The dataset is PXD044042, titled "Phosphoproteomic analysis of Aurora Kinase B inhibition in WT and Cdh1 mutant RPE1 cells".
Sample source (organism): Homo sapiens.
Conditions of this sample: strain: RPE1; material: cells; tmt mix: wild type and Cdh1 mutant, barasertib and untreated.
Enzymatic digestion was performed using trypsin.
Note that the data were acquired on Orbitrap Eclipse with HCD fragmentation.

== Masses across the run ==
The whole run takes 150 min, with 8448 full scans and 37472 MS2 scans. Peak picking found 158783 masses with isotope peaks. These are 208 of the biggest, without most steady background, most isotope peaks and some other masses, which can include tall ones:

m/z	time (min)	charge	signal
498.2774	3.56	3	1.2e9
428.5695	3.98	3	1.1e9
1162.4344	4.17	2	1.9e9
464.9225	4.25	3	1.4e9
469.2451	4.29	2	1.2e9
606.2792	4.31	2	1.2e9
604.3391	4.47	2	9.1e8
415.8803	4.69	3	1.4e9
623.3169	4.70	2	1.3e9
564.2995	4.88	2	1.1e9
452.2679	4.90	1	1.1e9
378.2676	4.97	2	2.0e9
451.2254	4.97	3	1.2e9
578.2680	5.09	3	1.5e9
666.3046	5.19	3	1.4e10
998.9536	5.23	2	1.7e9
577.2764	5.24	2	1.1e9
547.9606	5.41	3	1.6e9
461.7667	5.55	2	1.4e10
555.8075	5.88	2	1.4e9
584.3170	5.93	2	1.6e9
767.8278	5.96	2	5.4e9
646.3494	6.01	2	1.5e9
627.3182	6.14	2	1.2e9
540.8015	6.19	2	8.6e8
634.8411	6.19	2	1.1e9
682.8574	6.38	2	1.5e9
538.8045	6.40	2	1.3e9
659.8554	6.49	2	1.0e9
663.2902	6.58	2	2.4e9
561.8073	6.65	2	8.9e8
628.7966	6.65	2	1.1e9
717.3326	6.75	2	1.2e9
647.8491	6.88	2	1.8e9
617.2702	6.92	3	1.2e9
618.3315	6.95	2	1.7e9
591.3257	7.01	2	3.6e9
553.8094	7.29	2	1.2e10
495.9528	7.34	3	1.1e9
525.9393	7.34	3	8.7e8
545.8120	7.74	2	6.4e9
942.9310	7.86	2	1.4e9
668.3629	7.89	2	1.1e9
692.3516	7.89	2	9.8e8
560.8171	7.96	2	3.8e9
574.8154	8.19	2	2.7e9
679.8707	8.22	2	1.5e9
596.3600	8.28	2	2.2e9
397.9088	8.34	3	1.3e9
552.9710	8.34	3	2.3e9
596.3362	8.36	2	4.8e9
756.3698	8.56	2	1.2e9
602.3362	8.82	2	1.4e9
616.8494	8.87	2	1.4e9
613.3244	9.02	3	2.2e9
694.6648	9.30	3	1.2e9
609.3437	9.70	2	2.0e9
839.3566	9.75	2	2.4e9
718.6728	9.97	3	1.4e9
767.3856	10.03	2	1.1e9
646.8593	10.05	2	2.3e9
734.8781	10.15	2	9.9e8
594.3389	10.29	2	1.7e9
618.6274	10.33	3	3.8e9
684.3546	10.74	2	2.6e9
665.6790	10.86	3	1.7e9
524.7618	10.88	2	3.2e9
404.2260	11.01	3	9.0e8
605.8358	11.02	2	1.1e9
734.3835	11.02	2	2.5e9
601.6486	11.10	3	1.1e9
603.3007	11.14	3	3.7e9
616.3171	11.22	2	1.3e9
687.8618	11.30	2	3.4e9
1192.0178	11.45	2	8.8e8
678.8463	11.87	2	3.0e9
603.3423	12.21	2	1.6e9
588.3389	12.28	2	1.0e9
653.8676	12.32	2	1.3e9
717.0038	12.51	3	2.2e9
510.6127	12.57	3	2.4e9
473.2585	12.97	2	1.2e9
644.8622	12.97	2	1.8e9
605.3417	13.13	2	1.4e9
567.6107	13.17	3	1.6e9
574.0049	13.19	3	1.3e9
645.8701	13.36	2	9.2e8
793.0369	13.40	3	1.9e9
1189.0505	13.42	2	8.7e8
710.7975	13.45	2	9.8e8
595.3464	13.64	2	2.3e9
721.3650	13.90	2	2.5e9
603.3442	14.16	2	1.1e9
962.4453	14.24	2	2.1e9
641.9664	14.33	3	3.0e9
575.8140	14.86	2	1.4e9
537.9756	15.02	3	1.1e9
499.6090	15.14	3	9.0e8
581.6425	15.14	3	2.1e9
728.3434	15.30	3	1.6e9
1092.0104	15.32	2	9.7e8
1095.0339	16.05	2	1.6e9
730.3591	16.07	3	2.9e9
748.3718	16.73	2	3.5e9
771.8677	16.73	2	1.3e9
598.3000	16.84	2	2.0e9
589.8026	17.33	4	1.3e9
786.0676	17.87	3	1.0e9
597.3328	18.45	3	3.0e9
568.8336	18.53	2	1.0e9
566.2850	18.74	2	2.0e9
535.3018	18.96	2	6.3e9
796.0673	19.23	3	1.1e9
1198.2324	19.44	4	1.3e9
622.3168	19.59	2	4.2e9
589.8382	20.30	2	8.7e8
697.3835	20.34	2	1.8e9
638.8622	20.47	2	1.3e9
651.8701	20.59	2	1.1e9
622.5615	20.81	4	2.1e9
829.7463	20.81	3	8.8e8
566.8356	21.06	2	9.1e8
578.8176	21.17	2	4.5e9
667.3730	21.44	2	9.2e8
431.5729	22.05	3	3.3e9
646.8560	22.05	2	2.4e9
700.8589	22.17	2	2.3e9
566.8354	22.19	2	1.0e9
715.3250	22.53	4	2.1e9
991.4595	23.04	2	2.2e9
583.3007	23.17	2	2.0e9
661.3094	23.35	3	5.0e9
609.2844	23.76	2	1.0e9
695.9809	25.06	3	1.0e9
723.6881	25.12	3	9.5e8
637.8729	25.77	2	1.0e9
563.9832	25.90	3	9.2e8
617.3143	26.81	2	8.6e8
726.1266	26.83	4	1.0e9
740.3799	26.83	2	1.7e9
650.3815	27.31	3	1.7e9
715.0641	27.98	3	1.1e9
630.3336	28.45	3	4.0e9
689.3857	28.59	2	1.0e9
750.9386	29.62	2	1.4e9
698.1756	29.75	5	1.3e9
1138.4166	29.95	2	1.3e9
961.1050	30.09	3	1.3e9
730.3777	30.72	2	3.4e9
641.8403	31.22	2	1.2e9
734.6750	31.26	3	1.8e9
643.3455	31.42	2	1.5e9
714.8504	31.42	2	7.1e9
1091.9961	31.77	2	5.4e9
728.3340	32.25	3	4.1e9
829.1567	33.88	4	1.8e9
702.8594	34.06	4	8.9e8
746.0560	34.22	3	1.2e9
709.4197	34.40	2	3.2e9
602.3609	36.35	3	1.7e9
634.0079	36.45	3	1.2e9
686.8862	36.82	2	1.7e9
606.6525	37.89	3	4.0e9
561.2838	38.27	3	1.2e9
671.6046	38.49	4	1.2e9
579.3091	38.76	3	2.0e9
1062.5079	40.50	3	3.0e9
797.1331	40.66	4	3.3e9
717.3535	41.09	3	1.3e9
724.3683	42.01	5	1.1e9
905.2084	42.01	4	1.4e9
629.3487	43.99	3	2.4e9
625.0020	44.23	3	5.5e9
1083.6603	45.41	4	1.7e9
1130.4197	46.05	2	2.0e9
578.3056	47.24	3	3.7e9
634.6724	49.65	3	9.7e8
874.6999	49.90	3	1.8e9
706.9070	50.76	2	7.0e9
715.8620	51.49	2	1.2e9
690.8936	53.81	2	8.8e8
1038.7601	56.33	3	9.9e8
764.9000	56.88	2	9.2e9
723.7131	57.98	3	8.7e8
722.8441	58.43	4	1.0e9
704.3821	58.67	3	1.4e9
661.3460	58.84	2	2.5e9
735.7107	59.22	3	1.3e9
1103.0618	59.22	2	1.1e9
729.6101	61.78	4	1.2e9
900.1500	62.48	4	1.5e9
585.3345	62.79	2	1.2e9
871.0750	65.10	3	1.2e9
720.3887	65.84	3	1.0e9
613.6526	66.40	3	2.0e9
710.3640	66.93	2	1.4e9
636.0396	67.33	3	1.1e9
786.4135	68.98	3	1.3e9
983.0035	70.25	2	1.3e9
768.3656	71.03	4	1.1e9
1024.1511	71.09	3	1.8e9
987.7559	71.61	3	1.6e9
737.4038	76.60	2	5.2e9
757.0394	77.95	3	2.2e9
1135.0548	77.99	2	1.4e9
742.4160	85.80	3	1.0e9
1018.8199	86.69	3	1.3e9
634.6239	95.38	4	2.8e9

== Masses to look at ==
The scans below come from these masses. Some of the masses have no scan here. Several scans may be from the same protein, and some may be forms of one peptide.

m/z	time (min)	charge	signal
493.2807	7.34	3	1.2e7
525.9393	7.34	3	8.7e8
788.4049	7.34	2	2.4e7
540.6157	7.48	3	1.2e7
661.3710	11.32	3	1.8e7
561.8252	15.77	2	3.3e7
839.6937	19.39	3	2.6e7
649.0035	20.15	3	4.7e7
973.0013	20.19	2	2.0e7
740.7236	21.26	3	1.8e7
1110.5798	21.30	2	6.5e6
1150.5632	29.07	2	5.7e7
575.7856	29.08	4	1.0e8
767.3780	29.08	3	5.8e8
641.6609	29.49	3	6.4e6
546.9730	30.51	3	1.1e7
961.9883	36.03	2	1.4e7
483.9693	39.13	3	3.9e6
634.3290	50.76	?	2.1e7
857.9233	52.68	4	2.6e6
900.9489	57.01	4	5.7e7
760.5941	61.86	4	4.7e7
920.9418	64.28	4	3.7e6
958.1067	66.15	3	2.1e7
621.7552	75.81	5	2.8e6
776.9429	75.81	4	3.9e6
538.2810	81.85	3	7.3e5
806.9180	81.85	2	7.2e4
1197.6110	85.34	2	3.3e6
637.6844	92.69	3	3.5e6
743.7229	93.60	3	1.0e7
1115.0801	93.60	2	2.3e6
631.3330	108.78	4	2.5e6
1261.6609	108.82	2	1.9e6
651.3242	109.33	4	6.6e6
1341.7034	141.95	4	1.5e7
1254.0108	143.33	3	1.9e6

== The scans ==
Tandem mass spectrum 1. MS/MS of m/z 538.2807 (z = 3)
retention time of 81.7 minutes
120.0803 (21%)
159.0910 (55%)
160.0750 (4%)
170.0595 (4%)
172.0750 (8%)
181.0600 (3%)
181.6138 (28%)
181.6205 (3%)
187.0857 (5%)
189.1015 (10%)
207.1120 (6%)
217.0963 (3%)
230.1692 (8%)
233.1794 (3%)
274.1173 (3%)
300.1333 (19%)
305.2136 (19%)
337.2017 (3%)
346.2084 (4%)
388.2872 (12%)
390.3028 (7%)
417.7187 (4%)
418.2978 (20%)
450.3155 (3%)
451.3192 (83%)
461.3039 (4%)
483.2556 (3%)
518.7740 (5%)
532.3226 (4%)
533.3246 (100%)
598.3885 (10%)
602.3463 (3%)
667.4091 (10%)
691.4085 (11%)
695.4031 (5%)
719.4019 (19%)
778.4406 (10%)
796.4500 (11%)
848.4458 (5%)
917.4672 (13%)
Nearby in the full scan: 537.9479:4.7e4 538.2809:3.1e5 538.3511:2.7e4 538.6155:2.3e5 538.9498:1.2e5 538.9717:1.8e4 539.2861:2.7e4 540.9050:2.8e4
Assignments: {"y1": 451.3192, "y2": 598.3885, "b1": 418.2978, "b2": 533.3246, "b3": 719.4019, "b4": 848.4458, "y3-H3PO4": 667.4091, "y4-H3PO4": 796.4500, "b5-H3PO4": 917.4672, "a1": 390.3028, "a3": 691.4085, "immonium F": 120.0803, "immonium W": 159.0910, "tag ion": 305.2136}
Candidates: {"(tmtpro)-LDWES(ph)FK(tmtpro)": 0.99}

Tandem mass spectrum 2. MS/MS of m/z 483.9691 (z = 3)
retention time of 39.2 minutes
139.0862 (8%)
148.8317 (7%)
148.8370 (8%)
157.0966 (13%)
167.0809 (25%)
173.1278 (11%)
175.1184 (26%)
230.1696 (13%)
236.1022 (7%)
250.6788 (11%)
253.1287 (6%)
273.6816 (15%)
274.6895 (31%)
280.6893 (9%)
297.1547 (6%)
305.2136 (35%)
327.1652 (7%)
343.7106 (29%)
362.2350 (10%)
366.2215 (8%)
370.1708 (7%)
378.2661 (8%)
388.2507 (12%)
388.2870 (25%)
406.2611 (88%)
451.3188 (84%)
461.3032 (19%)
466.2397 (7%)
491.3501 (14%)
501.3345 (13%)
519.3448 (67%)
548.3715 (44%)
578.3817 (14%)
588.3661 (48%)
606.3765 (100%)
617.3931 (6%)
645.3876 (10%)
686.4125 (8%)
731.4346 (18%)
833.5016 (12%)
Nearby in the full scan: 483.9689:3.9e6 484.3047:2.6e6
Assignments: {"y1": 451.3188, "y2": 548.3715, "y2(2+)": 274.6895, "y5": 833.5016, "b1": 362.2350, "b4": 617.3931, "y3-NH3": 588.3661, "tag ion": 305.2136}
Candidates: {"(tmtpro)-GLAALDGPK(tmtpro)": 0.75}

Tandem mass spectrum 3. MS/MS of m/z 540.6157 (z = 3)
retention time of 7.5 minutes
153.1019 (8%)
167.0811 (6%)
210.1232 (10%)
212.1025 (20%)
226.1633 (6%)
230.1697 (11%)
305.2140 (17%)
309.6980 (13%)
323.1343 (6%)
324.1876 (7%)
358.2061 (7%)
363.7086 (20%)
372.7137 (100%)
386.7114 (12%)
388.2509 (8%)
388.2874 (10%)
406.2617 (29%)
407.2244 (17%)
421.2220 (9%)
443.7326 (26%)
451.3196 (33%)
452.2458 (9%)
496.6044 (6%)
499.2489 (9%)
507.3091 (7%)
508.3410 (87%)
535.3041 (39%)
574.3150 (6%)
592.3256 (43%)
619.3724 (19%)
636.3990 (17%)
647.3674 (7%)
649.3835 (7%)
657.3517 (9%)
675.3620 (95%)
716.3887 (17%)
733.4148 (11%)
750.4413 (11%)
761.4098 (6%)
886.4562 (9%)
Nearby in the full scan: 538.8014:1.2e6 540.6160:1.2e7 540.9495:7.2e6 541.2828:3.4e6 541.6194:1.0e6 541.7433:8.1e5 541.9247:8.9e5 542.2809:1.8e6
Assignments: {"y1": 451.3196, "y1(2+)": 226.1633, "y2": 508.3410, "y3": 636.3990, "y4": 750.4413, "b1": 406.2617, "b2": 535.3041, "b3": 592.3256, "y3-NH3": 619.3724, "y4-NH3": 733.4148, "b3-H2O": 574.3150, "b4-H3PO4": 675.3620, "b6-H3PO4": 886.4562, "a2": 507.3091, "PN internal": 212.1025, "tag ion": 305.2140}
Candidates: {"(tmtpro)-TEGT(ph)PNQGK(tmtpro)": 0.99}

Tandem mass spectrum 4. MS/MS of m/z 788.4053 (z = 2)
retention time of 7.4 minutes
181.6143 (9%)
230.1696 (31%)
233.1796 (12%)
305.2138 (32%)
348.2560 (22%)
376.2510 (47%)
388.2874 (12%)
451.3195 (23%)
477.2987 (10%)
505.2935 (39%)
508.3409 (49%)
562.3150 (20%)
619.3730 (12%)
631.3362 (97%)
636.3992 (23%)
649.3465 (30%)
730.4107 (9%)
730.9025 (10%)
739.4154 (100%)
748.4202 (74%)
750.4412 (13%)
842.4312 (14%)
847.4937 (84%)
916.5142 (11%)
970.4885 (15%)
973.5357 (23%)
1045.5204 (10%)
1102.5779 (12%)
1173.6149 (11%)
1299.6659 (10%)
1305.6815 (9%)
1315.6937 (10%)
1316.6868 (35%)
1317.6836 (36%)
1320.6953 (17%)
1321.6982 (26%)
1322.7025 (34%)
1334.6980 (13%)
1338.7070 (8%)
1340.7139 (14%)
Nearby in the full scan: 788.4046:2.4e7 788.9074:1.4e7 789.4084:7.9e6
Assignments: {"y1": 451.3195, "y2": 508.3409, "y3": 636.3992, "y4": 750.4412, "y5": 847.4937, "b1": 376.2510, "b2": 505.2935, "b3": 562.3150, "y3-NH3": 619.3730, "y6-H3PO4": 916.5142, "y7-H3PO4": 973.5357, "y8-H3PO4": 1102.5779, "b4-H3PO4": 631.3362, "b6-H3PO4": 842.4312, "b7-H3PO4": 970.4885, "a1": 348.2560, "a2": 477.2987, "p-H3PO4(2+)": 739.4154, "tag ion": 305.2138}
Candidates: {"(tmtpro)-AEGS(ph)PNQGK(tmtpro)": 0.99}

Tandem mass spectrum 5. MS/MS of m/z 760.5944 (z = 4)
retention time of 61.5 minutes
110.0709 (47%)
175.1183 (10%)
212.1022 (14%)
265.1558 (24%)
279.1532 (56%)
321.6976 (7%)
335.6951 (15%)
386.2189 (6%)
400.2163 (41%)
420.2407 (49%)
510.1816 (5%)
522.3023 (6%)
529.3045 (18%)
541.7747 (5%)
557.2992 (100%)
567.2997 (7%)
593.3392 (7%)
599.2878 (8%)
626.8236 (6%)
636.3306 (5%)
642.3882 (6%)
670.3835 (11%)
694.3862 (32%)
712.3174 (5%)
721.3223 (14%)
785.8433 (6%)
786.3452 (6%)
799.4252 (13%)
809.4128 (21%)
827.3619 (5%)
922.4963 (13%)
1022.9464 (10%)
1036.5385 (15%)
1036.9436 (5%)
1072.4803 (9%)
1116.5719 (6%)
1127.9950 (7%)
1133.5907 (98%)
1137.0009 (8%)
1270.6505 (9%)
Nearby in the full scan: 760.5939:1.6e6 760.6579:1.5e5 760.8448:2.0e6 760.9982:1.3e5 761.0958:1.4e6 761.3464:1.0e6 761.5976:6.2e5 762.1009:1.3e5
Assignments: none made
Candidates: unassigned

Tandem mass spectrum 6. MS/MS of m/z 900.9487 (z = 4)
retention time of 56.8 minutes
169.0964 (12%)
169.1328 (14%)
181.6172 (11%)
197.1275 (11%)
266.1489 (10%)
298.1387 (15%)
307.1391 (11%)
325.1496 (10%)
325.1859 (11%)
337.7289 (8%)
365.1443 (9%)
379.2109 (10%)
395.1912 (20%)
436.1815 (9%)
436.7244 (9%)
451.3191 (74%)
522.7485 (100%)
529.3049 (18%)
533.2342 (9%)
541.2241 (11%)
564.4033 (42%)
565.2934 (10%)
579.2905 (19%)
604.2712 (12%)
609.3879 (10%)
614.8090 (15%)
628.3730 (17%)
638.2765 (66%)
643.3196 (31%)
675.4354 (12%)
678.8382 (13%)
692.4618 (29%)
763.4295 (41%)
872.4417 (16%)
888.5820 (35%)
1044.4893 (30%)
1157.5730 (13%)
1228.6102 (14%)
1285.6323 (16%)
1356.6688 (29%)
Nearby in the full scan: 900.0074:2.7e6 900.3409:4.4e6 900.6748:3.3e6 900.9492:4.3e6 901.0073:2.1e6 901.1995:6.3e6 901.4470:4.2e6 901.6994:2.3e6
Assignments: {"y1": 451.3191, "y2": 564.4033, "y3": 692.4618, "y5": 888.5820, "y11(2+)": 763.4295, "b2": 529.3049, "b3": 628.3730, "b4(2+)": 379.2109, "b5": 872.4417, "b5(2+)": 436.7244, "b7": 1044.4893, "b7(2+)": 522.7485, "b8": 1157.5730, "b8(2+)": 579.2905, "b9": 1228.6102, "b9(2+)": 614.8090, "b10": 1285.6323, "b10(2+)": 643.3196, "b11": 1356.6688, "b11(2+)": 678.8382, "y3-NH3": 675.4354, "AP internal": 169.0964, "PV-CO internal": 169.1328, "PV internal": 197.1275, "APP internal": 266.1489, "PEA internal": 298.1387, "PVQ internal": 325.1859, "PEAP internal": 395.1912, "PAEQD internal": 541.2241, "PPAEQD internal": 638.2765}
Candidates: {"(tmtpro)-SHVEDGDIAGAPASS(ph)PEAPPAEQDPVQLK(tmtpro)": 0.80, "(tmtpro)-SHVEDGDIAGAPAS(ph)SPEAPPAEQDPVQLK(tmtpro)": 0.20}

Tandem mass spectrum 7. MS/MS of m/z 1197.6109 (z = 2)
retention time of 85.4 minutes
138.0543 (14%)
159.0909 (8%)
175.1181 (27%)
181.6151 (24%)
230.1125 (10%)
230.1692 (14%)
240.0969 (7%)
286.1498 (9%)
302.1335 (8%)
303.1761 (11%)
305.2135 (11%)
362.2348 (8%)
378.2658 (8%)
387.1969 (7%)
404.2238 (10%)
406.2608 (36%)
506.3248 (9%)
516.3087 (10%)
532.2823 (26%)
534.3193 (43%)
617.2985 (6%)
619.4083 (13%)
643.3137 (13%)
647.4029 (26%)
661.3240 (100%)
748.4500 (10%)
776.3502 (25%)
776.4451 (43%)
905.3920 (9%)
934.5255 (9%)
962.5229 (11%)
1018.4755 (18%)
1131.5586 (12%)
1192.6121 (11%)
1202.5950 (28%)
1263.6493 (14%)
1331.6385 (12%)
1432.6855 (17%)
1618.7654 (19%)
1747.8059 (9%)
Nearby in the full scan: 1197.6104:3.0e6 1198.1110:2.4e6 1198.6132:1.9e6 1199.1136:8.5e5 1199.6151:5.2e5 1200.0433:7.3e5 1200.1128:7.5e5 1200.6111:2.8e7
Assignments: {"y1": 175.1181, "y2": 303.1761, "y3": 404.2238, "y4": 532.2823, "y5": 661.3240, "y6": 776.3502, "y7": 905.3920, "y8": 1018.4755, "y9": 1131.5586, "y10": 1202.5950, "y11": 1331.6385, "y12": 1432.6855, "y13": 1618.7654, "y14": 1747.8059, "b1": 406.2608, "b2": 534.3193, "b3": 647.4029, "b4": 776.4451, "b5": 962.5229, "b7": 1192.6121, "b8": 1263.6493, "y2-NH3": 286.1498, "y3-NH3": 387.1969, "y5-H2O": 643.3137, "b2-H2O": 516.3087, "a1": 378.2658, "a2": 506.3248, "a3": 619.4083, "a4": 748.4500, "a5": 934.5255, "QT internal": 230.1125, "TEA internal": 302.1335, "immonium W": 159.0909, "tag ion": 305.2135}
Candidates: {"(tmtpro)-TQLEWTEAILEDEQTQR": 0.99}

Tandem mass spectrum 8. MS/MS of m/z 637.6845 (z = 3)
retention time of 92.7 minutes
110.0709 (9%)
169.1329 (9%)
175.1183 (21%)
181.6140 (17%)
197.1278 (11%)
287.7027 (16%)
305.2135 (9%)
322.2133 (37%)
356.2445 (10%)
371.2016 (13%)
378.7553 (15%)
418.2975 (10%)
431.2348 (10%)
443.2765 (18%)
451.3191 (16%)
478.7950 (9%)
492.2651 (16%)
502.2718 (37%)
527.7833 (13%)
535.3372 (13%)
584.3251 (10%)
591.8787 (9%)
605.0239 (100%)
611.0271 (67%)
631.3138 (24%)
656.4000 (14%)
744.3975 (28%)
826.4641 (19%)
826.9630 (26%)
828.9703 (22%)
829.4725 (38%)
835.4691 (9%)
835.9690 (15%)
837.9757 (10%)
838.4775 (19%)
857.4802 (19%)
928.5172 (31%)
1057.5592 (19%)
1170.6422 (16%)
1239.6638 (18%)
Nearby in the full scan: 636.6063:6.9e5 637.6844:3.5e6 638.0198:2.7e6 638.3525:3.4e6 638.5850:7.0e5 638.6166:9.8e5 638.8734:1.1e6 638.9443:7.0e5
Assignments: {"y1": 175.1183, "y4": 431.2348, "y5": 502.2718, "y6": 631.3138, "y7": 744.3975, "y8": 857.4802, "y9": 928.5172, "y10": 1057.5592, "y11": 1170.6422, "b1": 418.2975, "b2(2+)": 287.7027, "b3(2+)": 371.2016, "b5(2+)": 492.2651, "b6(2+)": 527.7833, "b7(2+)": 584.3251, "y12-H3PO4": 1239.6638, "b3-H3PO4(2+)": 322.2133, "b4-H3PO4(2+)": 378.7553, "b5-H3PO4(2+)": 443.2765, "b6-H3PO4(2+)": 478.7950, "b7-H3PO4(2+)": 535.3372, "b8-H3PO4(2+)": 591.8787, "b9-H3PO4(2+)": 656.4000, "p-H3PO4(3+)": 605.0239, "tag ion": 305.2135}
Candidates: {"(tmtpro)-IRS(ph)IEALLEAGQAR": 0.99}

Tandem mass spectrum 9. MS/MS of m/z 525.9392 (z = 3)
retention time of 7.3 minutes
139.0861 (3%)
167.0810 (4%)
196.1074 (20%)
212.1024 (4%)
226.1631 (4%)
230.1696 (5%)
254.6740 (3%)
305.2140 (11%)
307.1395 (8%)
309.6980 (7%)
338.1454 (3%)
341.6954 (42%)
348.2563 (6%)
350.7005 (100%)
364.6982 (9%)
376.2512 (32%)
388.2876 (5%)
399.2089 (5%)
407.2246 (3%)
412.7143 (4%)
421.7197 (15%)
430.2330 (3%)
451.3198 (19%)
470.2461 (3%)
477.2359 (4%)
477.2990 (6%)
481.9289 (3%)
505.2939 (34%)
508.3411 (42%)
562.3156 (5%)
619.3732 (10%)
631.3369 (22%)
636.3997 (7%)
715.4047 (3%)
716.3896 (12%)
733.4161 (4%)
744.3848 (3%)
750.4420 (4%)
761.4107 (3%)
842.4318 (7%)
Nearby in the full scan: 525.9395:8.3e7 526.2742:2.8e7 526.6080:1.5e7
Same neutral mass as scan 4, in a different charge state and at about the same time. The peaks in common include that scan's b1, b2, b3, y1, y2, y3 and y4.
Assignments: {"y1": 451.3198, "y1(2+)": 226.1631, "y2": 508.3411, "y2(2+)": 254.6740, "y3": 636.3997, "y4": 750.4420, "b1": 376.2512, "b2": 505.2939, "b3": 562.3156, "y3-NH3": 619.3732, "y4-NH3": 733.4161, "b4-H3PO4": 631.3369, "b6-H3PO4": 842.4318, "a1": 348.2563, "a2": 477.2990, "PN internal": 212.1024, "tag ion": 305.2140}
Candidates: {"(tmtpro)-AEGS(ph)PNQGK(tmtpro)": 0.99}

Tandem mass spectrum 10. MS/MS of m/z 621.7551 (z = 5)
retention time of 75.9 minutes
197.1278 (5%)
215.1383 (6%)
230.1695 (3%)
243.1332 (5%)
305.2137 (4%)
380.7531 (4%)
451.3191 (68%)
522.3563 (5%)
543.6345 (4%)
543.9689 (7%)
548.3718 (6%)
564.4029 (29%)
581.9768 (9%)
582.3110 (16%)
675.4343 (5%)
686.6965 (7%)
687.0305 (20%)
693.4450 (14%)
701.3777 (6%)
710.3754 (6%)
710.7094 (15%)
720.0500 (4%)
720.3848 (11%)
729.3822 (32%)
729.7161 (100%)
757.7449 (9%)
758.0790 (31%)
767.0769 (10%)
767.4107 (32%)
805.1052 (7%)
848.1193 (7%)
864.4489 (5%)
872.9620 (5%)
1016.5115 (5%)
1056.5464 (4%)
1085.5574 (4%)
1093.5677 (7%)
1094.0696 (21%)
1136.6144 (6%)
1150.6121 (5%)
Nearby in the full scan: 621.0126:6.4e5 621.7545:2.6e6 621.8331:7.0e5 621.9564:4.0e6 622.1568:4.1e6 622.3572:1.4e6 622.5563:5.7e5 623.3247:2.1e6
Assignments: {"y1": 451.3191, "y2": 564.4029, "y3": 693.4450, "b4(2+)": 380.7531, "b11(3+)": 543.6345, "b12(3+)": 581.9768, "b16(3+)": 686.6965, "b17(3+)": 710.3754, "b18(2+)": 1093.5677, "b18(3+)": 729.3822, "b19(3+)": 767.0769, "y3-H2O": 675.4343, "b17-NH3(2+)": 1056.5464, "tag ion": 305.2137, "b11(3+) 13C": 543.9689, "b12(3+) 13C": 582.3110}
Candidates: {"(tmtpro)-IVSRPEELREDDVGTGAGLLEIK(tmtpro)": 0.90}

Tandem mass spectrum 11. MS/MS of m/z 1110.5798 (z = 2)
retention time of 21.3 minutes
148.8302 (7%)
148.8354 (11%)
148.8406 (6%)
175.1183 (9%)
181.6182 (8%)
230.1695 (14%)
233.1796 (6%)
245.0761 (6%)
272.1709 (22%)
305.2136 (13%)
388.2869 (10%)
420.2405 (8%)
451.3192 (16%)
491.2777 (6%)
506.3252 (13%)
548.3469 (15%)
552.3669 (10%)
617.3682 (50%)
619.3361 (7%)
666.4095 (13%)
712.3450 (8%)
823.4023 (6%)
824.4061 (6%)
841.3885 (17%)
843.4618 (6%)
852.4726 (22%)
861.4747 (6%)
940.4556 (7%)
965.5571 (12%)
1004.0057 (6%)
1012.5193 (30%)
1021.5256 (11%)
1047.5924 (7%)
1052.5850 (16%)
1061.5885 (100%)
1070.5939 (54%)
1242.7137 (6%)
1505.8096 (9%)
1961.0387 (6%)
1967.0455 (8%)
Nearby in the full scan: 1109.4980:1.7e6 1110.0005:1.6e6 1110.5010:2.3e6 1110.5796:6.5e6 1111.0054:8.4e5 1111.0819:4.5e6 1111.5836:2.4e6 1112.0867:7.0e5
Assignments: {"y1": 451.3192, "y2": 552.3669, "y3": 666.4095, "y5": 852.4726, "y6": 965.5571, "y11": 1505.8096, "b2": 548.3469, "y7-NH3": 1047.5924, "b3-H3PO4": 617.3682, "b5-H3PO4": 843.4618, "p-H3PO4(2+)": 1061.5885, "tag ion": 305.2136}
Candidates: {"(tmtpro)-SRS(ph)PESQVIGENTK(tmtpro)": 0.85, "(tmtpro)-SRSPES(ph)QVIGENTK(tmtpro)": 0.10}

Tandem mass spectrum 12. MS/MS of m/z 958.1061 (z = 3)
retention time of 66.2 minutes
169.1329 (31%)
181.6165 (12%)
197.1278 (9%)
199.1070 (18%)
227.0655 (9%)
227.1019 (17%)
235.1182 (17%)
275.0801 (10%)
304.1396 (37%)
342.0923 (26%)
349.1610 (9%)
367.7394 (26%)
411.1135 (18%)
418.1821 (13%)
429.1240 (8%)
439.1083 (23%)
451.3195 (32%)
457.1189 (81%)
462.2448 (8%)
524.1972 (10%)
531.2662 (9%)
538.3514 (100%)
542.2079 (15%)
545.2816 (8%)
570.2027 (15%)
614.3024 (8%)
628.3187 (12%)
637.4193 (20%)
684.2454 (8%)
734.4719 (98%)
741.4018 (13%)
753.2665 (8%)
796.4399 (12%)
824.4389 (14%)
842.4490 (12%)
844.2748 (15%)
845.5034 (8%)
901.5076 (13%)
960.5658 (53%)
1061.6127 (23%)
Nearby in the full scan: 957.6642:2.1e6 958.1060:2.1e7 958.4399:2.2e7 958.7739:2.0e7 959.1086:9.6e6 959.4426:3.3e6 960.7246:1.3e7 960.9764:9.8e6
Assignments: none made
Candidates: not identified

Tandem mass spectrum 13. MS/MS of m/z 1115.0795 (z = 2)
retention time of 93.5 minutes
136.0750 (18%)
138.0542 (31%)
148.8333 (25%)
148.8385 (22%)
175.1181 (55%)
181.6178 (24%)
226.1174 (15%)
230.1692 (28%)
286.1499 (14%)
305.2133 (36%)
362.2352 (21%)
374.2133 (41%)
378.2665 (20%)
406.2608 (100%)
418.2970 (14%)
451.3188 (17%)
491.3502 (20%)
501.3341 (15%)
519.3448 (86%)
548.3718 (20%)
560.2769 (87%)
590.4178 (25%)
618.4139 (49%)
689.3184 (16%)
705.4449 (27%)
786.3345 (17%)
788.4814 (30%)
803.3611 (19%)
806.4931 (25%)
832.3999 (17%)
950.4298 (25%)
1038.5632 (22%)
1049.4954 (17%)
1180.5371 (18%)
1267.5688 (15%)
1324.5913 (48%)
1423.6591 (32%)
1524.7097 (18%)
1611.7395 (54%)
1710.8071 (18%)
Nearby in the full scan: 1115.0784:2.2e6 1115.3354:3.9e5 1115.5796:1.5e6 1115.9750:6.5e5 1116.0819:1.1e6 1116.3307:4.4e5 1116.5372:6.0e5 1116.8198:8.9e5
Assignments: {"y1": 175.1181, "y3": 374.2133, "y5": 560.2769, "y6": 689.3184, "y7": 803.3611, "y8": 950.4298, "y9": 1049.4954, "y10": 1180.5371, "y11": 1267.5688, "y12": 1324.5913, "y13": 1423.6591, "y14": 1524.7097, "y15": 1611.7395, "y16": 1710.8071, "b1": 406.2608, "b2": 519.3448, "b3": 618.4139, "b4": 705.4449, "b5": 806.4931, "y2-NH3": 286.1499, "y7-NH3": 786.3345, "b2-H2O": 501.3341, "b5-H2O": 788.4814, "a1": 378.2665, "a2": 491.3502, "a3": 590.4178, "tag ion": 305.2133}
Candidates: {"(tmtpro)-TLVSTVGSMVFNEGEAQR": 0.99}

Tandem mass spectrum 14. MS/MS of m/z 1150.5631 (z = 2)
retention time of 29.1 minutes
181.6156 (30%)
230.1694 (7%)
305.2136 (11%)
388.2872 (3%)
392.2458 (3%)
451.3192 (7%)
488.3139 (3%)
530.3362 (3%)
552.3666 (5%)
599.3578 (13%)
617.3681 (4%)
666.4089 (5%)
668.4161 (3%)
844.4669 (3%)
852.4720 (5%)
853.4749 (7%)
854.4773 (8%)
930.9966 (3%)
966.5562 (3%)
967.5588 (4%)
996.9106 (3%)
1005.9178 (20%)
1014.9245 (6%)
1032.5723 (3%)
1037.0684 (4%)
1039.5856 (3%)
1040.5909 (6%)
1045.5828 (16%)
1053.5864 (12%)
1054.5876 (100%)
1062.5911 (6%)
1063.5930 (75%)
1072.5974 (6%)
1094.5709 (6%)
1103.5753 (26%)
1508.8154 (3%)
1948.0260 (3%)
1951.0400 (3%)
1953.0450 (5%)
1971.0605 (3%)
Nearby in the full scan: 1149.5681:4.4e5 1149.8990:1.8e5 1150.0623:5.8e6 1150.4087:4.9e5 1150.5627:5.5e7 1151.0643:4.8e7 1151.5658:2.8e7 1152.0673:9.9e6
Compared with scan 11, this peptide measures about 79.97 Da heavier. Recurring here: that scan's y1, y2, y3 and y5.
Assignments: {"y1": 451.3192, "y2": 552.3666, "y3": 666.4089, "y5": 852.4720, "b1": 392.2458, "b2-H2O": 530.3362, "b3-H3PO4": 617.3681, "tag ion": 305.2136}
Candidates: {"(tmtpro)-SRS(ph)PES(ph)QVIGENTK(tmtpro)": 0.85}

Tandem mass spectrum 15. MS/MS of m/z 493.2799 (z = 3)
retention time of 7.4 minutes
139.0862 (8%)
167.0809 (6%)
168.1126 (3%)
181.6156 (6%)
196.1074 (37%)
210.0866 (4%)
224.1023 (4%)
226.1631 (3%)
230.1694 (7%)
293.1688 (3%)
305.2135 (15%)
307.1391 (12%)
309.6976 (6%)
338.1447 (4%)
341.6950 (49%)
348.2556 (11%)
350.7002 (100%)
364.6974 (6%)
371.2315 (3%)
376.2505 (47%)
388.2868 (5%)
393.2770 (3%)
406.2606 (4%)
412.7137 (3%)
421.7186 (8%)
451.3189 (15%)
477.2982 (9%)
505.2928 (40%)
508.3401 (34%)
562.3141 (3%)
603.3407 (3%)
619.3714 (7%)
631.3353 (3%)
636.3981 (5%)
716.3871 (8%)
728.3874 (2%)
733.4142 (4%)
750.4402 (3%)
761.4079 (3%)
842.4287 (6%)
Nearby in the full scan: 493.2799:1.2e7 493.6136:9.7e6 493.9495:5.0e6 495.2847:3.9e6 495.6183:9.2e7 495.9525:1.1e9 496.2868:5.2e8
Relative to scan 9, the neutral mass is about 97.98 Da lighter. Recurring here: scan 9's b1, b2, b3, y1, y1(2+), y2, y3 and y4.
Assignments: {"y1": 451.3189, "y1(2+)": 226.1631, "y2": 508.3401, "y3": 636.3981, "y4": 750.4402, "b1": 376.2505, "b2": 505.2928, "b3": 562.3141, "b4": 631.3353, "b5": 728.3874, "b6": 842.4287, "y3-NH3": 619.3714, "y4-NH3": 733.4142, "a1": 348.2556, "a2": 477.2982, "a4": 603.3407, "GS(-h2o)P internal": 224.1023, "GS(-h2o)PN internal": 338.1447, "tag ion": 305.2135}
Candidates: {"(tmtpro)-AEGS(-h2o)PNQGK(tmtpro)": 0.85}

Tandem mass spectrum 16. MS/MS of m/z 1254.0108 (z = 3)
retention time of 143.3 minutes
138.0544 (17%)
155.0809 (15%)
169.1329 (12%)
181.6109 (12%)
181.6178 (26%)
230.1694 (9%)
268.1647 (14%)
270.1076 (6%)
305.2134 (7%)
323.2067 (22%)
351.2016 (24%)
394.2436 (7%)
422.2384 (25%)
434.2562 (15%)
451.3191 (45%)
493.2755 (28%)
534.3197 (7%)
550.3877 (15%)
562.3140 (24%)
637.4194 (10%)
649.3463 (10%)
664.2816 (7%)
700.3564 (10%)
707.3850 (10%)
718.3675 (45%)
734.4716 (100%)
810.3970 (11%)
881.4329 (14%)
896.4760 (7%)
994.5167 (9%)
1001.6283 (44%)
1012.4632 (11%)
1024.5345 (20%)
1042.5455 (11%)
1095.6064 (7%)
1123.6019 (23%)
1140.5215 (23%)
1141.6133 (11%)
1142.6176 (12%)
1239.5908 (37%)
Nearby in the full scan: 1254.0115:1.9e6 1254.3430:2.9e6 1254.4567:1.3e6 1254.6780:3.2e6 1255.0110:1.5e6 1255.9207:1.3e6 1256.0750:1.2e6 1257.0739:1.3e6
Assignments: {"y1": 451.3191, "y2": 550.3877, "y3": 637.4194, "y4": 734.4716, "y7": 1001.6283, "b1": 434.2562, "b3": 562.3140, "b4": 649.3463, "b7": 1012.4632, "b8": 1140.5215, "b9": 1239.5908, "b5-H3PO4": 718.3675, "b8-H3PO4": 1042.5455, "b9-H3PO4": 1141.6133, "a3": 534.3197, "PG internal": 155.0809, "PVA internal": 268.1647, "DPG internal": 270.1076, "VPGP internal": 351.2016, "PGPVA internal": 422.2384, "PGPVAA internal": 493.2755, "tag ion": 305.2134, "b9-H3PO4 13C": 1142.6176}
Candidates: {"(tmtpro)-EGASS(ph)PVQVPGPVAASTEALLQAVDPGLPSVK(tmtpro)": 0.90}

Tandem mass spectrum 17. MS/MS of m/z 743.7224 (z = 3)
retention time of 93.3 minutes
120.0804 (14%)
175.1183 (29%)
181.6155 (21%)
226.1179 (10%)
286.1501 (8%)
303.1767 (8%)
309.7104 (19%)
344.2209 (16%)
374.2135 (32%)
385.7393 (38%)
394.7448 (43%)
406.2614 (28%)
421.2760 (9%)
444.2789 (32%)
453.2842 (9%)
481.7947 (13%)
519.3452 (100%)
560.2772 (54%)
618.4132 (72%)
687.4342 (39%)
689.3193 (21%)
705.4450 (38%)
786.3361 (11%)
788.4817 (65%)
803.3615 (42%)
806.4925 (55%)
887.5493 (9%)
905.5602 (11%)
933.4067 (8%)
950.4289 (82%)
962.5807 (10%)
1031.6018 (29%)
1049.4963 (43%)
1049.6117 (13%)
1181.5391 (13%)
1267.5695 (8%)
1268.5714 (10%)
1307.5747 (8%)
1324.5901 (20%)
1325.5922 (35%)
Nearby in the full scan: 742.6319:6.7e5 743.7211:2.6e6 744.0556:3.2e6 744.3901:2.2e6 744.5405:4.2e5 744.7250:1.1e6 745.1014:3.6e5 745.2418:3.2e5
Same neutral mass as scan 13, at another charge and at about the same time. The peaks in common include that scan's y3, y5, y6, y7, y8, y9, y11 and y12.
Assignments: {"y1": 175.1183, "y2": 303.1767, "y3": 374.2135, "y5": 560.2772, "y6": 689.3193, "y7": 803.3615, "y8": 950.4289, "y9": 1049.4963, "y11": 1267.5695, "y12": 1324.5901, "b1": 406.2614, "b2": 519.3452, "b3": 618.4132, "b4": 705.4450, "b5": 806.4925, "b6": 905.5602, "b7": 962.5807, "b8": 1049.6117, "y2-NH3": 286.1501, "y7-NH3": 786.3361, "y8-NH3": 933.4067, "y12-NH3": 1307.5747, "b4-H2O": 687.4342, "b5-H2O": 788.4817, "b6-H2O": 887.5493, "b8-H2O": 1031.6018, "immonium F": 120.0804, "y11 13C": 1268.5714}
Candidates: {"(tmtpro)-TLVSTVGSMVFNEGEAQR": 0.99}

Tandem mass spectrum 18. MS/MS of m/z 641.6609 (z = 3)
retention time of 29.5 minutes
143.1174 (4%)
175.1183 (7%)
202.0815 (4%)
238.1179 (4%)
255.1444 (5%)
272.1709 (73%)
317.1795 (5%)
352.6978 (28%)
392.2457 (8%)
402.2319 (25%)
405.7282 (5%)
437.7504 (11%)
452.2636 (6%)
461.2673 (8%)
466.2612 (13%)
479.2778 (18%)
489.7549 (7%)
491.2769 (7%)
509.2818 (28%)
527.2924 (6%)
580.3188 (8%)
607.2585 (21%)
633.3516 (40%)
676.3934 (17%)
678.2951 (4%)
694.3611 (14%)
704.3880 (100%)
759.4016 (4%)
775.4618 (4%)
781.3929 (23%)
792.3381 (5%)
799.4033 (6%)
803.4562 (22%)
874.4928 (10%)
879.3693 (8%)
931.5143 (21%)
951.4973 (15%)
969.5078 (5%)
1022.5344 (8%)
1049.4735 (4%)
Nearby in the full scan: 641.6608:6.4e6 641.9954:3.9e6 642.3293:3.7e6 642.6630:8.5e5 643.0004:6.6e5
Assignments: {"y1": 175.1183, "y2": 272.1709, "y5": 607.2585, "y6": 678.2951, "y7": 792.3381, "y8": 879.3693, "y10": 1049.4735, "b1": 392.2457, "b2": 479.2778, "b4": 633.3516, "b5": 704.3880, "b6": 803.4562, "b7": 874.4928, "b8": 931.5143, "y2-NH3": 255.1444, "y5-H3PO4": 509.2818, "y6-H3PO4": 580.3188, "y7-H3PO4": 694.3611, "y8-H3PO4": 781.3929, "y10-H3PO4": 951.4973, "y11-H3PO4": 1022.5344, "b2-H2O": 461.2673, "a5": 676.3934, "a6": 775.4618, "SN internal": 202.0815}
Candidates: {"(tmtpro)-SSPGAVAGLSNAPGT(ph)PR": 0.99}

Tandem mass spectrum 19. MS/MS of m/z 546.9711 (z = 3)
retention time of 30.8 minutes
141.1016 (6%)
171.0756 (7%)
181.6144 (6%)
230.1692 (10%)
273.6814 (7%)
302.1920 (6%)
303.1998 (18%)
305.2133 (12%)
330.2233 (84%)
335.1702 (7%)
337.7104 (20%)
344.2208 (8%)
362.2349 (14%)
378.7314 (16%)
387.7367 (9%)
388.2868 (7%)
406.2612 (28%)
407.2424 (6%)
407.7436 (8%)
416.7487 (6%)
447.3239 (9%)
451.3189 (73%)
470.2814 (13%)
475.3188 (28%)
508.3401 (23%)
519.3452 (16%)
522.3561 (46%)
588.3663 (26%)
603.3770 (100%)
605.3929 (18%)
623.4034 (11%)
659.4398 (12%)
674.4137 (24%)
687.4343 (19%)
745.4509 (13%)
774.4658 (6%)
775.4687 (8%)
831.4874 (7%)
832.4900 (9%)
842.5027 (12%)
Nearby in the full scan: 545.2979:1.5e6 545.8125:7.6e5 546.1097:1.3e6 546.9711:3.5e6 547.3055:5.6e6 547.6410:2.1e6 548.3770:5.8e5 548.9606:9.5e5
Assignments: {"y1": 451.3189, "y2": 522.3561, "y3": 623.4034, "b1": 406.2612, "b2": 519.3452, "y3-H2O": 605.3929, "y3-H2O(2+)": 303.1998, "b3-H3PO4": 588.3663, "b4-H3PO4": 687.4343, "b5-H3PO4": 774.4658, "b6-H3PO4": 831.4874, "tag ion": 305.2133}
Candidates: {"(tmtpro)-TIS(ph)VSGSTAK(tmtpro)": 0.98}

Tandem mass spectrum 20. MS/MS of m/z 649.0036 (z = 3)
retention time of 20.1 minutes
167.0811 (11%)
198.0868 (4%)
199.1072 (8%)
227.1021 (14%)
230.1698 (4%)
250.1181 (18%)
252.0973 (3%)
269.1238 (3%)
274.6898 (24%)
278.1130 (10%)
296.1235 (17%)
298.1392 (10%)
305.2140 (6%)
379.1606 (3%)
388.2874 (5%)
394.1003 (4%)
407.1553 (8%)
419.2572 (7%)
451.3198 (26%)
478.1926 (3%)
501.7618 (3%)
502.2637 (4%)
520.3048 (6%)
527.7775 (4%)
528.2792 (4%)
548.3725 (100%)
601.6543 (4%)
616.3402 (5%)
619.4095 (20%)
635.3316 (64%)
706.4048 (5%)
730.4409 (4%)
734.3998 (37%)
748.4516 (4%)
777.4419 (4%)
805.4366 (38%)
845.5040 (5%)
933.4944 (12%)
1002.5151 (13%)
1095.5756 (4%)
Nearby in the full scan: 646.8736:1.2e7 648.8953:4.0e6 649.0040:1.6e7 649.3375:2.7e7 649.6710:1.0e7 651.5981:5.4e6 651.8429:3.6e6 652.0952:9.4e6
Assignments: {"y1": 451.3198, "y2": 548.3725, "y2(2+)": 274.6898, "y3": 619.4095, "y4": 748.4516, "y5": 845.5040, "b1": 419.2572, "b2": 520.3048, "b3": 635.3316, "b4": 734.3998, "b5": 805.4366, "b6": 933.4944, "y4-H2O": 730.4409, "b7-H3PO4": 1002.5151, "a4": 706.4048, "a5": 777.4419, "p-H3PO4(3+)": 616.3402, "PE-CO internal": 199.1072, "PE internal": 227.1021, "PEA internal": 298.1392, "S(ph)PE internal": 394.1003, "tag ion": 305.2140}
Candidates: {"(tmtpro)-NTDVAQS(ph)PEAPK(tmtpro)": 0.99}

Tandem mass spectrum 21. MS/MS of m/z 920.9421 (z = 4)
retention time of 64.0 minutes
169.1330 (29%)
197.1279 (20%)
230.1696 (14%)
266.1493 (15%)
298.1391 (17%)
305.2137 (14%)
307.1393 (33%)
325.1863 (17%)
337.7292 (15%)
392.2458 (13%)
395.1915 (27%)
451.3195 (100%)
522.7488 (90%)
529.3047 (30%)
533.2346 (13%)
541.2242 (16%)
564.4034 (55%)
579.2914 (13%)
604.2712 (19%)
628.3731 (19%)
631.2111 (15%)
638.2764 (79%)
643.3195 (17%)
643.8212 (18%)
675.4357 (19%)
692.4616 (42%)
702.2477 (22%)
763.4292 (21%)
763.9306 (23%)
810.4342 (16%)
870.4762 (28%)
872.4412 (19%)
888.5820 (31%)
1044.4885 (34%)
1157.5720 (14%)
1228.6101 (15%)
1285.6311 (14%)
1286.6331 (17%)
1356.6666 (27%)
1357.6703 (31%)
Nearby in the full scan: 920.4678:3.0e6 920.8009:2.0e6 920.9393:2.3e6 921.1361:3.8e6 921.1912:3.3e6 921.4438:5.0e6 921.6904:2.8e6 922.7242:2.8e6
Assignments: {"y1": 451.3195, "y2": 564.4034, "y3": 692.4616, "y5": 888.5820, "y11(2+)": 763.4292, "b1": 392.2458, "b2": 529.3047, "b3": 628.3731, "b5": 872.4412, "b7": 1044.4885, "b7(2+)": 522.7488, "b8": 1157.5720, "b8(2+)": 579.2914, "b9": 1228.6101, "b10": 1285.6311, "b10(2+)": 643.3195, "b11": 1356.6666, "y3-NH3": 675.4357, "PV-CO internal": 169.1330, "PV internal": 197.1279, "APP internal": 266.1493, "PEA internal": 298.1391, "PVQ internal": 325.1863, "PEAP internal": 395.1915, "PAEQD internal": 541.2242, "PPAEQD internal": 638.2764, "tag ion": 305.2137, "b10(2+) 13C": 643.8212, "y11(2+) 13C": 763.9306, "b10 13C": 1286.6331, "b11 13C": 1357.6703}
Candidates: {"(tmtpro)-SHVEDGDIAGAPAS(ph)S(ph)PEAPPAEQDPVQLK(tmtpro)": 0.99}

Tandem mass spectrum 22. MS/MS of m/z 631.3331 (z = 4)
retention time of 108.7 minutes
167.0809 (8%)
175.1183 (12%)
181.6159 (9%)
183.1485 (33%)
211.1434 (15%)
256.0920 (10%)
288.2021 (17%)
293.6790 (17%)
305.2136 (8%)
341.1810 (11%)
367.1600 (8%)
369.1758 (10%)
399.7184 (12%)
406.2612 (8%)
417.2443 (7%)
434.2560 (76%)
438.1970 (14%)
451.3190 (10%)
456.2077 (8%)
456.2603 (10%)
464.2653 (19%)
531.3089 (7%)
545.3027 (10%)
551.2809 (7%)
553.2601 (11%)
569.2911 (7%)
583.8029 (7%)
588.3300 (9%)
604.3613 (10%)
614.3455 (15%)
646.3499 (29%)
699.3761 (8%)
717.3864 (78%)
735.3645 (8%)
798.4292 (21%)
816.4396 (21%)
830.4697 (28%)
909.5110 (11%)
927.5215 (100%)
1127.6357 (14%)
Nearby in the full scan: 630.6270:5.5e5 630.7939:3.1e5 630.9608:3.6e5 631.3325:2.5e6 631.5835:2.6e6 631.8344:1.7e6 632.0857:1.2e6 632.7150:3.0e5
Assignments: {"y1": 175.1183, "y2": 288.2021, "y3": 417.2443, "y4": 545.3027, "y5": 646.3499, "y6": 717.3864, "y7": 830.4697, "y8": 927.5215, "y8(2+)": 464.2653, "y10": 1127.6357, "b1": 434.2560, "b2": 531.3089, "y6-H2O": 699.3761, "y8-H2O": 909.5110, "b3-H3PO4": 614.3455, "b5-H3PO4": 798.4292, "a1": 406.2612, "LP-CO internal": 183.1485, "LP internal": 211.1434, "tag ion": 305.2136}
Candidates: {"(tmtpro)-EPT(ph)PSIASDISLPIATQELR": 0.85, "(tmtpro)-EPTPS(ph)IASDISLPIATQELR": 0.10}

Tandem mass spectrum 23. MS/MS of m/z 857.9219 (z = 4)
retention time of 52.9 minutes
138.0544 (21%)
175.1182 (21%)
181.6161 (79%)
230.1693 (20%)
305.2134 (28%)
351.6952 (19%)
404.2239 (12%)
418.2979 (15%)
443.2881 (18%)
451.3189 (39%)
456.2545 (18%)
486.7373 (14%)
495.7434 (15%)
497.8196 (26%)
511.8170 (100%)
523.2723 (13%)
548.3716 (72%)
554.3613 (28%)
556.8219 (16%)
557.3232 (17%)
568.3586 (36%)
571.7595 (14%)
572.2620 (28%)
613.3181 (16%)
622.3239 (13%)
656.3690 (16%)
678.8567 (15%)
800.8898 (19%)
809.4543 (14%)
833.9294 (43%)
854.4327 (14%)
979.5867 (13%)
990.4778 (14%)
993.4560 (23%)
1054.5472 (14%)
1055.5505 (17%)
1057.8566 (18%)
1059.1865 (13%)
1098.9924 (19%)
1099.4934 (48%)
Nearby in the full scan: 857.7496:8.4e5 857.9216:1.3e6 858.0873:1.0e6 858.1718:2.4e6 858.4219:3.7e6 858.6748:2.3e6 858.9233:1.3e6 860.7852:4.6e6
Assignments: {"y1": 451.3189, "y2": 548.3716, "b7": 990.4778, "b7(2+)": 495.7434, "b7-H2O(2+)": 486.7373, "tag ion": 305.2134}
Candidates: {"(tmtpro)-SHSESASPSALSSSPNNLS(ph)PTGWSQPK(tmtpro)": 0.15, "(tmtpro)-SHSESASPSALSSS(ph)PNNLSPTGWSQPK(tmtpro)": 0.15, "(tmtpro)-SHSESASPSALSSSPNNLSPTGWS(ph)QPK(tmtpro)": 0.15}

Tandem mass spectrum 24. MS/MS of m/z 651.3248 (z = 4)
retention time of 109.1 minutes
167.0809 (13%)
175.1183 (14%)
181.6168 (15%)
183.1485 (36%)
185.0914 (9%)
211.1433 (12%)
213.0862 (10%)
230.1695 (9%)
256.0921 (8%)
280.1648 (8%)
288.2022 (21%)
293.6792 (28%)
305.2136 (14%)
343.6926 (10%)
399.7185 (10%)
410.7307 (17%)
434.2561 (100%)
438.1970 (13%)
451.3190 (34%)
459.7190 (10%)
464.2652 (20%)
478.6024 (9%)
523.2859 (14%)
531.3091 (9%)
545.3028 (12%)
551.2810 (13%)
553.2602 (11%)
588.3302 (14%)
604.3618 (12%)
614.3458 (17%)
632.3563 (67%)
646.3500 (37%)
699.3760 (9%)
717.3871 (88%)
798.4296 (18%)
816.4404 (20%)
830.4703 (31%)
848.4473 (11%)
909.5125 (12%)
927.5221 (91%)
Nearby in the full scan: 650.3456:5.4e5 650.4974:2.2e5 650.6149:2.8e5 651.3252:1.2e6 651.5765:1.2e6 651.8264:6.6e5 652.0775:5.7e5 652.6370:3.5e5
Compared with scan 22, this peptide measures about 79.97 Da heavier. The peaks in common include scan 22's y1, y2, y4, y5, y6, y7, y8 and y8(2+).
Assignments: {"y1": 175.1183, "y2": 288.2022, "y4": 545.3028, "y5": 646.3500, "y6": 717.3871, "y7": 830.4703, "y8": 927.5221, "y8(2+)": 464.2652, "b1": 434.2561, "b2": 531.3091, "b3": 632.3563, "b5": 816.4404, "y6-H2O": 699.3760, "y8-H2O": 909.5125, "b3-H2O": 614.3458, "b5-H2O": 798.4296, "a3": 604.3618, "PS-H2O internal": 167.0809, "LP-CO internal": 183.1485, "PS internal": 185.0914, "LP internal": 211.1433, "tag ion": 305.2136}
Candidates: {"(tmtpro)-EPTPSIAS(ph)DIS(ph)LPIATQELR": 0.50, "(tmtpro)-EPTPS(ph)IAS(ph)DISLPIATQELR": 0.20, "(tmtpro)-EPTPS(ph)IASDIS(ph)LPIATQELR": 0.20}

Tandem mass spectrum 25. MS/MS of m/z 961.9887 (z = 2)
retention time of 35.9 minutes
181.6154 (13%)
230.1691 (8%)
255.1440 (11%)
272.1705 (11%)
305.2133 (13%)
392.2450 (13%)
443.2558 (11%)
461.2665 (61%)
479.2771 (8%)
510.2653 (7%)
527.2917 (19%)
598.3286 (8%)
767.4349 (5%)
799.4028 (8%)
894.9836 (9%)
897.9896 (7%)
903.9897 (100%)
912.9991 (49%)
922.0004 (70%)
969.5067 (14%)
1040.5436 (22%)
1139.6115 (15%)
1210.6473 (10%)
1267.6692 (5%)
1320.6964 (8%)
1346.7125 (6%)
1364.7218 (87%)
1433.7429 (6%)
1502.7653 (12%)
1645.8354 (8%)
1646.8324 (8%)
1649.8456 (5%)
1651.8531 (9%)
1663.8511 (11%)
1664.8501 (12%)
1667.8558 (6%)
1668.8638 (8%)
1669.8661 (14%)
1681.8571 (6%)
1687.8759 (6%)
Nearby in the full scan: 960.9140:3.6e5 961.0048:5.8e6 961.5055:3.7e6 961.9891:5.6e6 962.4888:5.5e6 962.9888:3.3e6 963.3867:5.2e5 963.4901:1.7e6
Assignments: {"y2": 272.1705, "y5": 527.2917, "y6": 598.3286, "y8": 799.4028, "y10": 969.5067, "y11": 1040.5436, "y12": 1139.6115, "y13": 1210.6473, "y14": 1267.6692, "y15": 1364.7218, "b1": 392.2450, "y2-NH3": 255.1440, "y5-NH3": 510.2653, "y15-H2O": 1346.7125, "y16-H3PO4": 1433.7429, "b2-H3PO4": 461.2665, "p-H3PO4(2+)": 912.9991, "tag ion": 305.2133}
Candidates: {"(tmtpro)-SS(ph)PGAVAGLSNAPGTPR": 0.99}

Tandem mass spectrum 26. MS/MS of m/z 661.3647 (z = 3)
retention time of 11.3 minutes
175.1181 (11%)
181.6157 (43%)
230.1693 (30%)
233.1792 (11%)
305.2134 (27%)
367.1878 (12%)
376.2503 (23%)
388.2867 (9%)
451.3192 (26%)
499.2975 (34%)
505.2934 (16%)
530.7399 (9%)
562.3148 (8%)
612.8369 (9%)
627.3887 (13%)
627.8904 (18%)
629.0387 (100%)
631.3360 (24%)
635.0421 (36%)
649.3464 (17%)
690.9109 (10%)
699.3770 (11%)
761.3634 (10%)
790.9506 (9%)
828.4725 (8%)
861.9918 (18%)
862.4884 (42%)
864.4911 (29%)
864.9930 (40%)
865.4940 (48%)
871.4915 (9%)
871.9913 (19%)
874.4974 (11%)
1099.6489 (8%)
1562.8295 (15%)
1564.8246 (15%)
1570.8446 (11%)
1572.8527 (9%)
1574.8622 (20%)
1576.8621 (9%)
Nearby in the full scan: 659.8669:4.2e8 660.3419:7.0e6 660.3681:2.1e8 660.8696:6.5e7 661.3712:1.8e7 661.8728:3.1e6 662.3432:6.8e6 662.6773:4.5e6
Assignments: {"y1": 451.3192, "y6(2+)": 627.3887, "b1": 376.2503, "b2": 505.2934, "b3": 562.3148, "b4-H3PO4": 631.3360, "tag ion": 305.2134, "y6(2+) 13C": 627.8904}
Candidates: {"(tmtpro)-AEGS(ph)PSEGK(tmtpro)K(tmtpro)": 0.75, "(tmtpro)-AEGSPS(ph)EGK(tmtpro)K(tmtpro)": 0.15}

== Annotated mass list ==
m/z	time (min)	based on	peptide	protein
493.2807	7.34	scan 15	(tmtpro)-AEGS(-h2o)PNQGK(tmtpro)	RRBP1
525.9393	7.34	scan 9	(tmtpro)-AEGS(ph)PNQGK(tmtpro)	RRBP1
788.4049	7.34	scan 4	(tmtpro)-AEGS(ph)PNQGK(tmtpro)	RRBP1
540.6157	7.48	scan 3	(tmtpro)-TEGT(ph)PNQGK(tmtpro)	RRBP1
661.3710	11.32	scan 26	(tmtpro)-AEGS(ph)PSEGK(tmtpro)K(tmtpro) (site uncertain)	RRBP1
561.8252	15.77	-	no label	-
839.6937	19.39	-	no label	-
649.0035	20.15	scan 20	(tmtpro)-NTDVAQS(ph)PEAPK(tmtpro)	RRBP1
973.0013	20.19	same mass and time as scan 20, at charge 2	(tmtpro)-NTDVAQS(ph)PEAPK(tmtpro)	RRBP1
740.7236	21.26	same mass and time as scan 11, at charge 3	(tmtpro)-SRS(ph)PESQVIGENTK(tmtpro) (site uncertain)	ZRANB2
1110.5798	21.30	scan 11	(tmtpro)-SRS(ph)PESQVIGENTK(tmtpro) (site uncertain)	ZRANB2
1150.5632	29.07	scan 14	(tmtpro)-SRS(ph)PES(ph)QVIGENTK(tmtpro)	ZRANB2
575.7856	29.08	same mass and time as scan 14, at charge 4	(tmtpro)-SRS(ph)PES(ph)QVIGENTK(tmtpro)	ZRANB2
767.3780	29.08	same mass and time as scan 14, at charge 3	(tmtpro)-SRS(ph)PES(ph)QVIGENTK(tmtpro)	ZRANB2
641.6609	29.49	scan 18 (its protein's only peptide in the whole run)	(tmtpro)-SSPGAVAGLSNAPGT(ph)PR	SSBP4 (rests on one peptide)
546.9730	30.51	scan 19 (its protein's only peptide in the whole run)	(tmtpro)-TIS(ph)VSGSTAK(tmtpro)	DMXL2 (rests on one peptide)
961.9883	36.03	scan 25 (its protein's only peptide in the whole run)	(tmtpro)-SS(ph)PGAVAGLSNAPGTPR	SSBP4 (rests on one peptide)
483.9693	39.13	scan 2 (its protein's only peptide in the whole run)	(tmtpro)-GLAALDGPK(tmtpro) (uncertain)	CYP4X1, if the peptide is right (rests on one peptide)
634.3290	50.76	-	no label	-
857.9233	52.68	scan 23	(tmtpro)-SHSESASPSALSSSPNNLS(ph)PTGWSQPK(tmtpro) (only a guess)	RAF1, if the peptide is right
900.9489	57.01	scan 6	(tmtpro)-SHVEDGDIAGAPASS(ph)PEAPPAEQDPVQLK(tmtpro) (site uncertain)	RRBP1
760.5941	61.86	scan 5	no label	-
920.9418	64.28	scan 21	(tmtpro)-SHVEDGDIAGAPAS(ph)S(ph)PEAPPAEQDPVQLK(tmtpro)	RRBP1
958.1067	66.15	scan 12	no label	-
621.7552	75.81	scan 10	(tmtpro)-IVSRPEELREDDVGTGAGLLEIK(tmtpro)	CCT3
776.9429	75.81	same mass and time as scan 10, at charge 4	(tmtpro)-IVSRPEELREDDVGTGAGLLEIK(tmtpro)	CCT3
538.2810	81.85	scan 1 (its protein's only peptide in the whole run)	(tmtpro)-LDWES(ph)FK(tmtpro)	CFDP1 (rests on one peptide)
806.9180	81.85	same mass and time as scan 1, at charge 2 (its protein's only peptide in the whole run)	(tmtpro)-LDWES(ph)FK(tmtpro)	CFDP1 (rests on one peptide)
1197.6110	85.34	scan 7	(tmtpro)-TQLEWTEAILEDEQTQR	RRBP1
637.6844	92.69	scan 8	(tmtpro)-IRS(ph)IEALLEAGQAR	RRBP1
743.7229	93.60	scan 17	(tmtpro)-TLVSTVGSMVFNEGEAQR	RRBP1
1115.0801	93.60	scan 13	(tmtpro)-TLVSTVGSMVFNEGEAQR	RRBP1
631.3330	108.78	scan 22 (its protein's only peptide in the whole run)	(tmtpro)-EPT(ph)PSIASDISLPIATQELR (site uncertain)	ESYT2 (rests on one peptide)
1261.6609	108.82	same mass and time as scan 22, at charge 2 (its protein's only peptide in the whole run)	(tmtpro)-EPT(ph)PSIASDISLPIATQELR (site uncertain)	ESYT2 (rests on one peptide)
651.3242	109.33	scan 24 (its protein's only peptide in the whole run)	(tmtpro)-EPTPSIAS(ph)DIS(ph)LPIATQELR (site uncertain)	ESYT2 (rests on one peptide)
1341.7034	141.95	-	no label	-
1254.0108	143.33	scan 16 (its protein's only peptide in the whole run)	(tmtpro)-EGASS(ph)PVQVPGPVAASTEALLQAVDPGLPSVK(tmtpro)	MBD1 (or a close relative) (rests on one peptide)

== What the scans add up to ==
- Scans 3, 4, 6, 7, 8, 9, 13, 15, 17, 20, 21 and 26: 8 peptides of Ribosome-binding protein 1 (RRBP1, Q9P2E9). These scans cover residues 232-240, 570-588, 609-620, 652-669, 957-970 and 1263-1308 of its 1410 residues.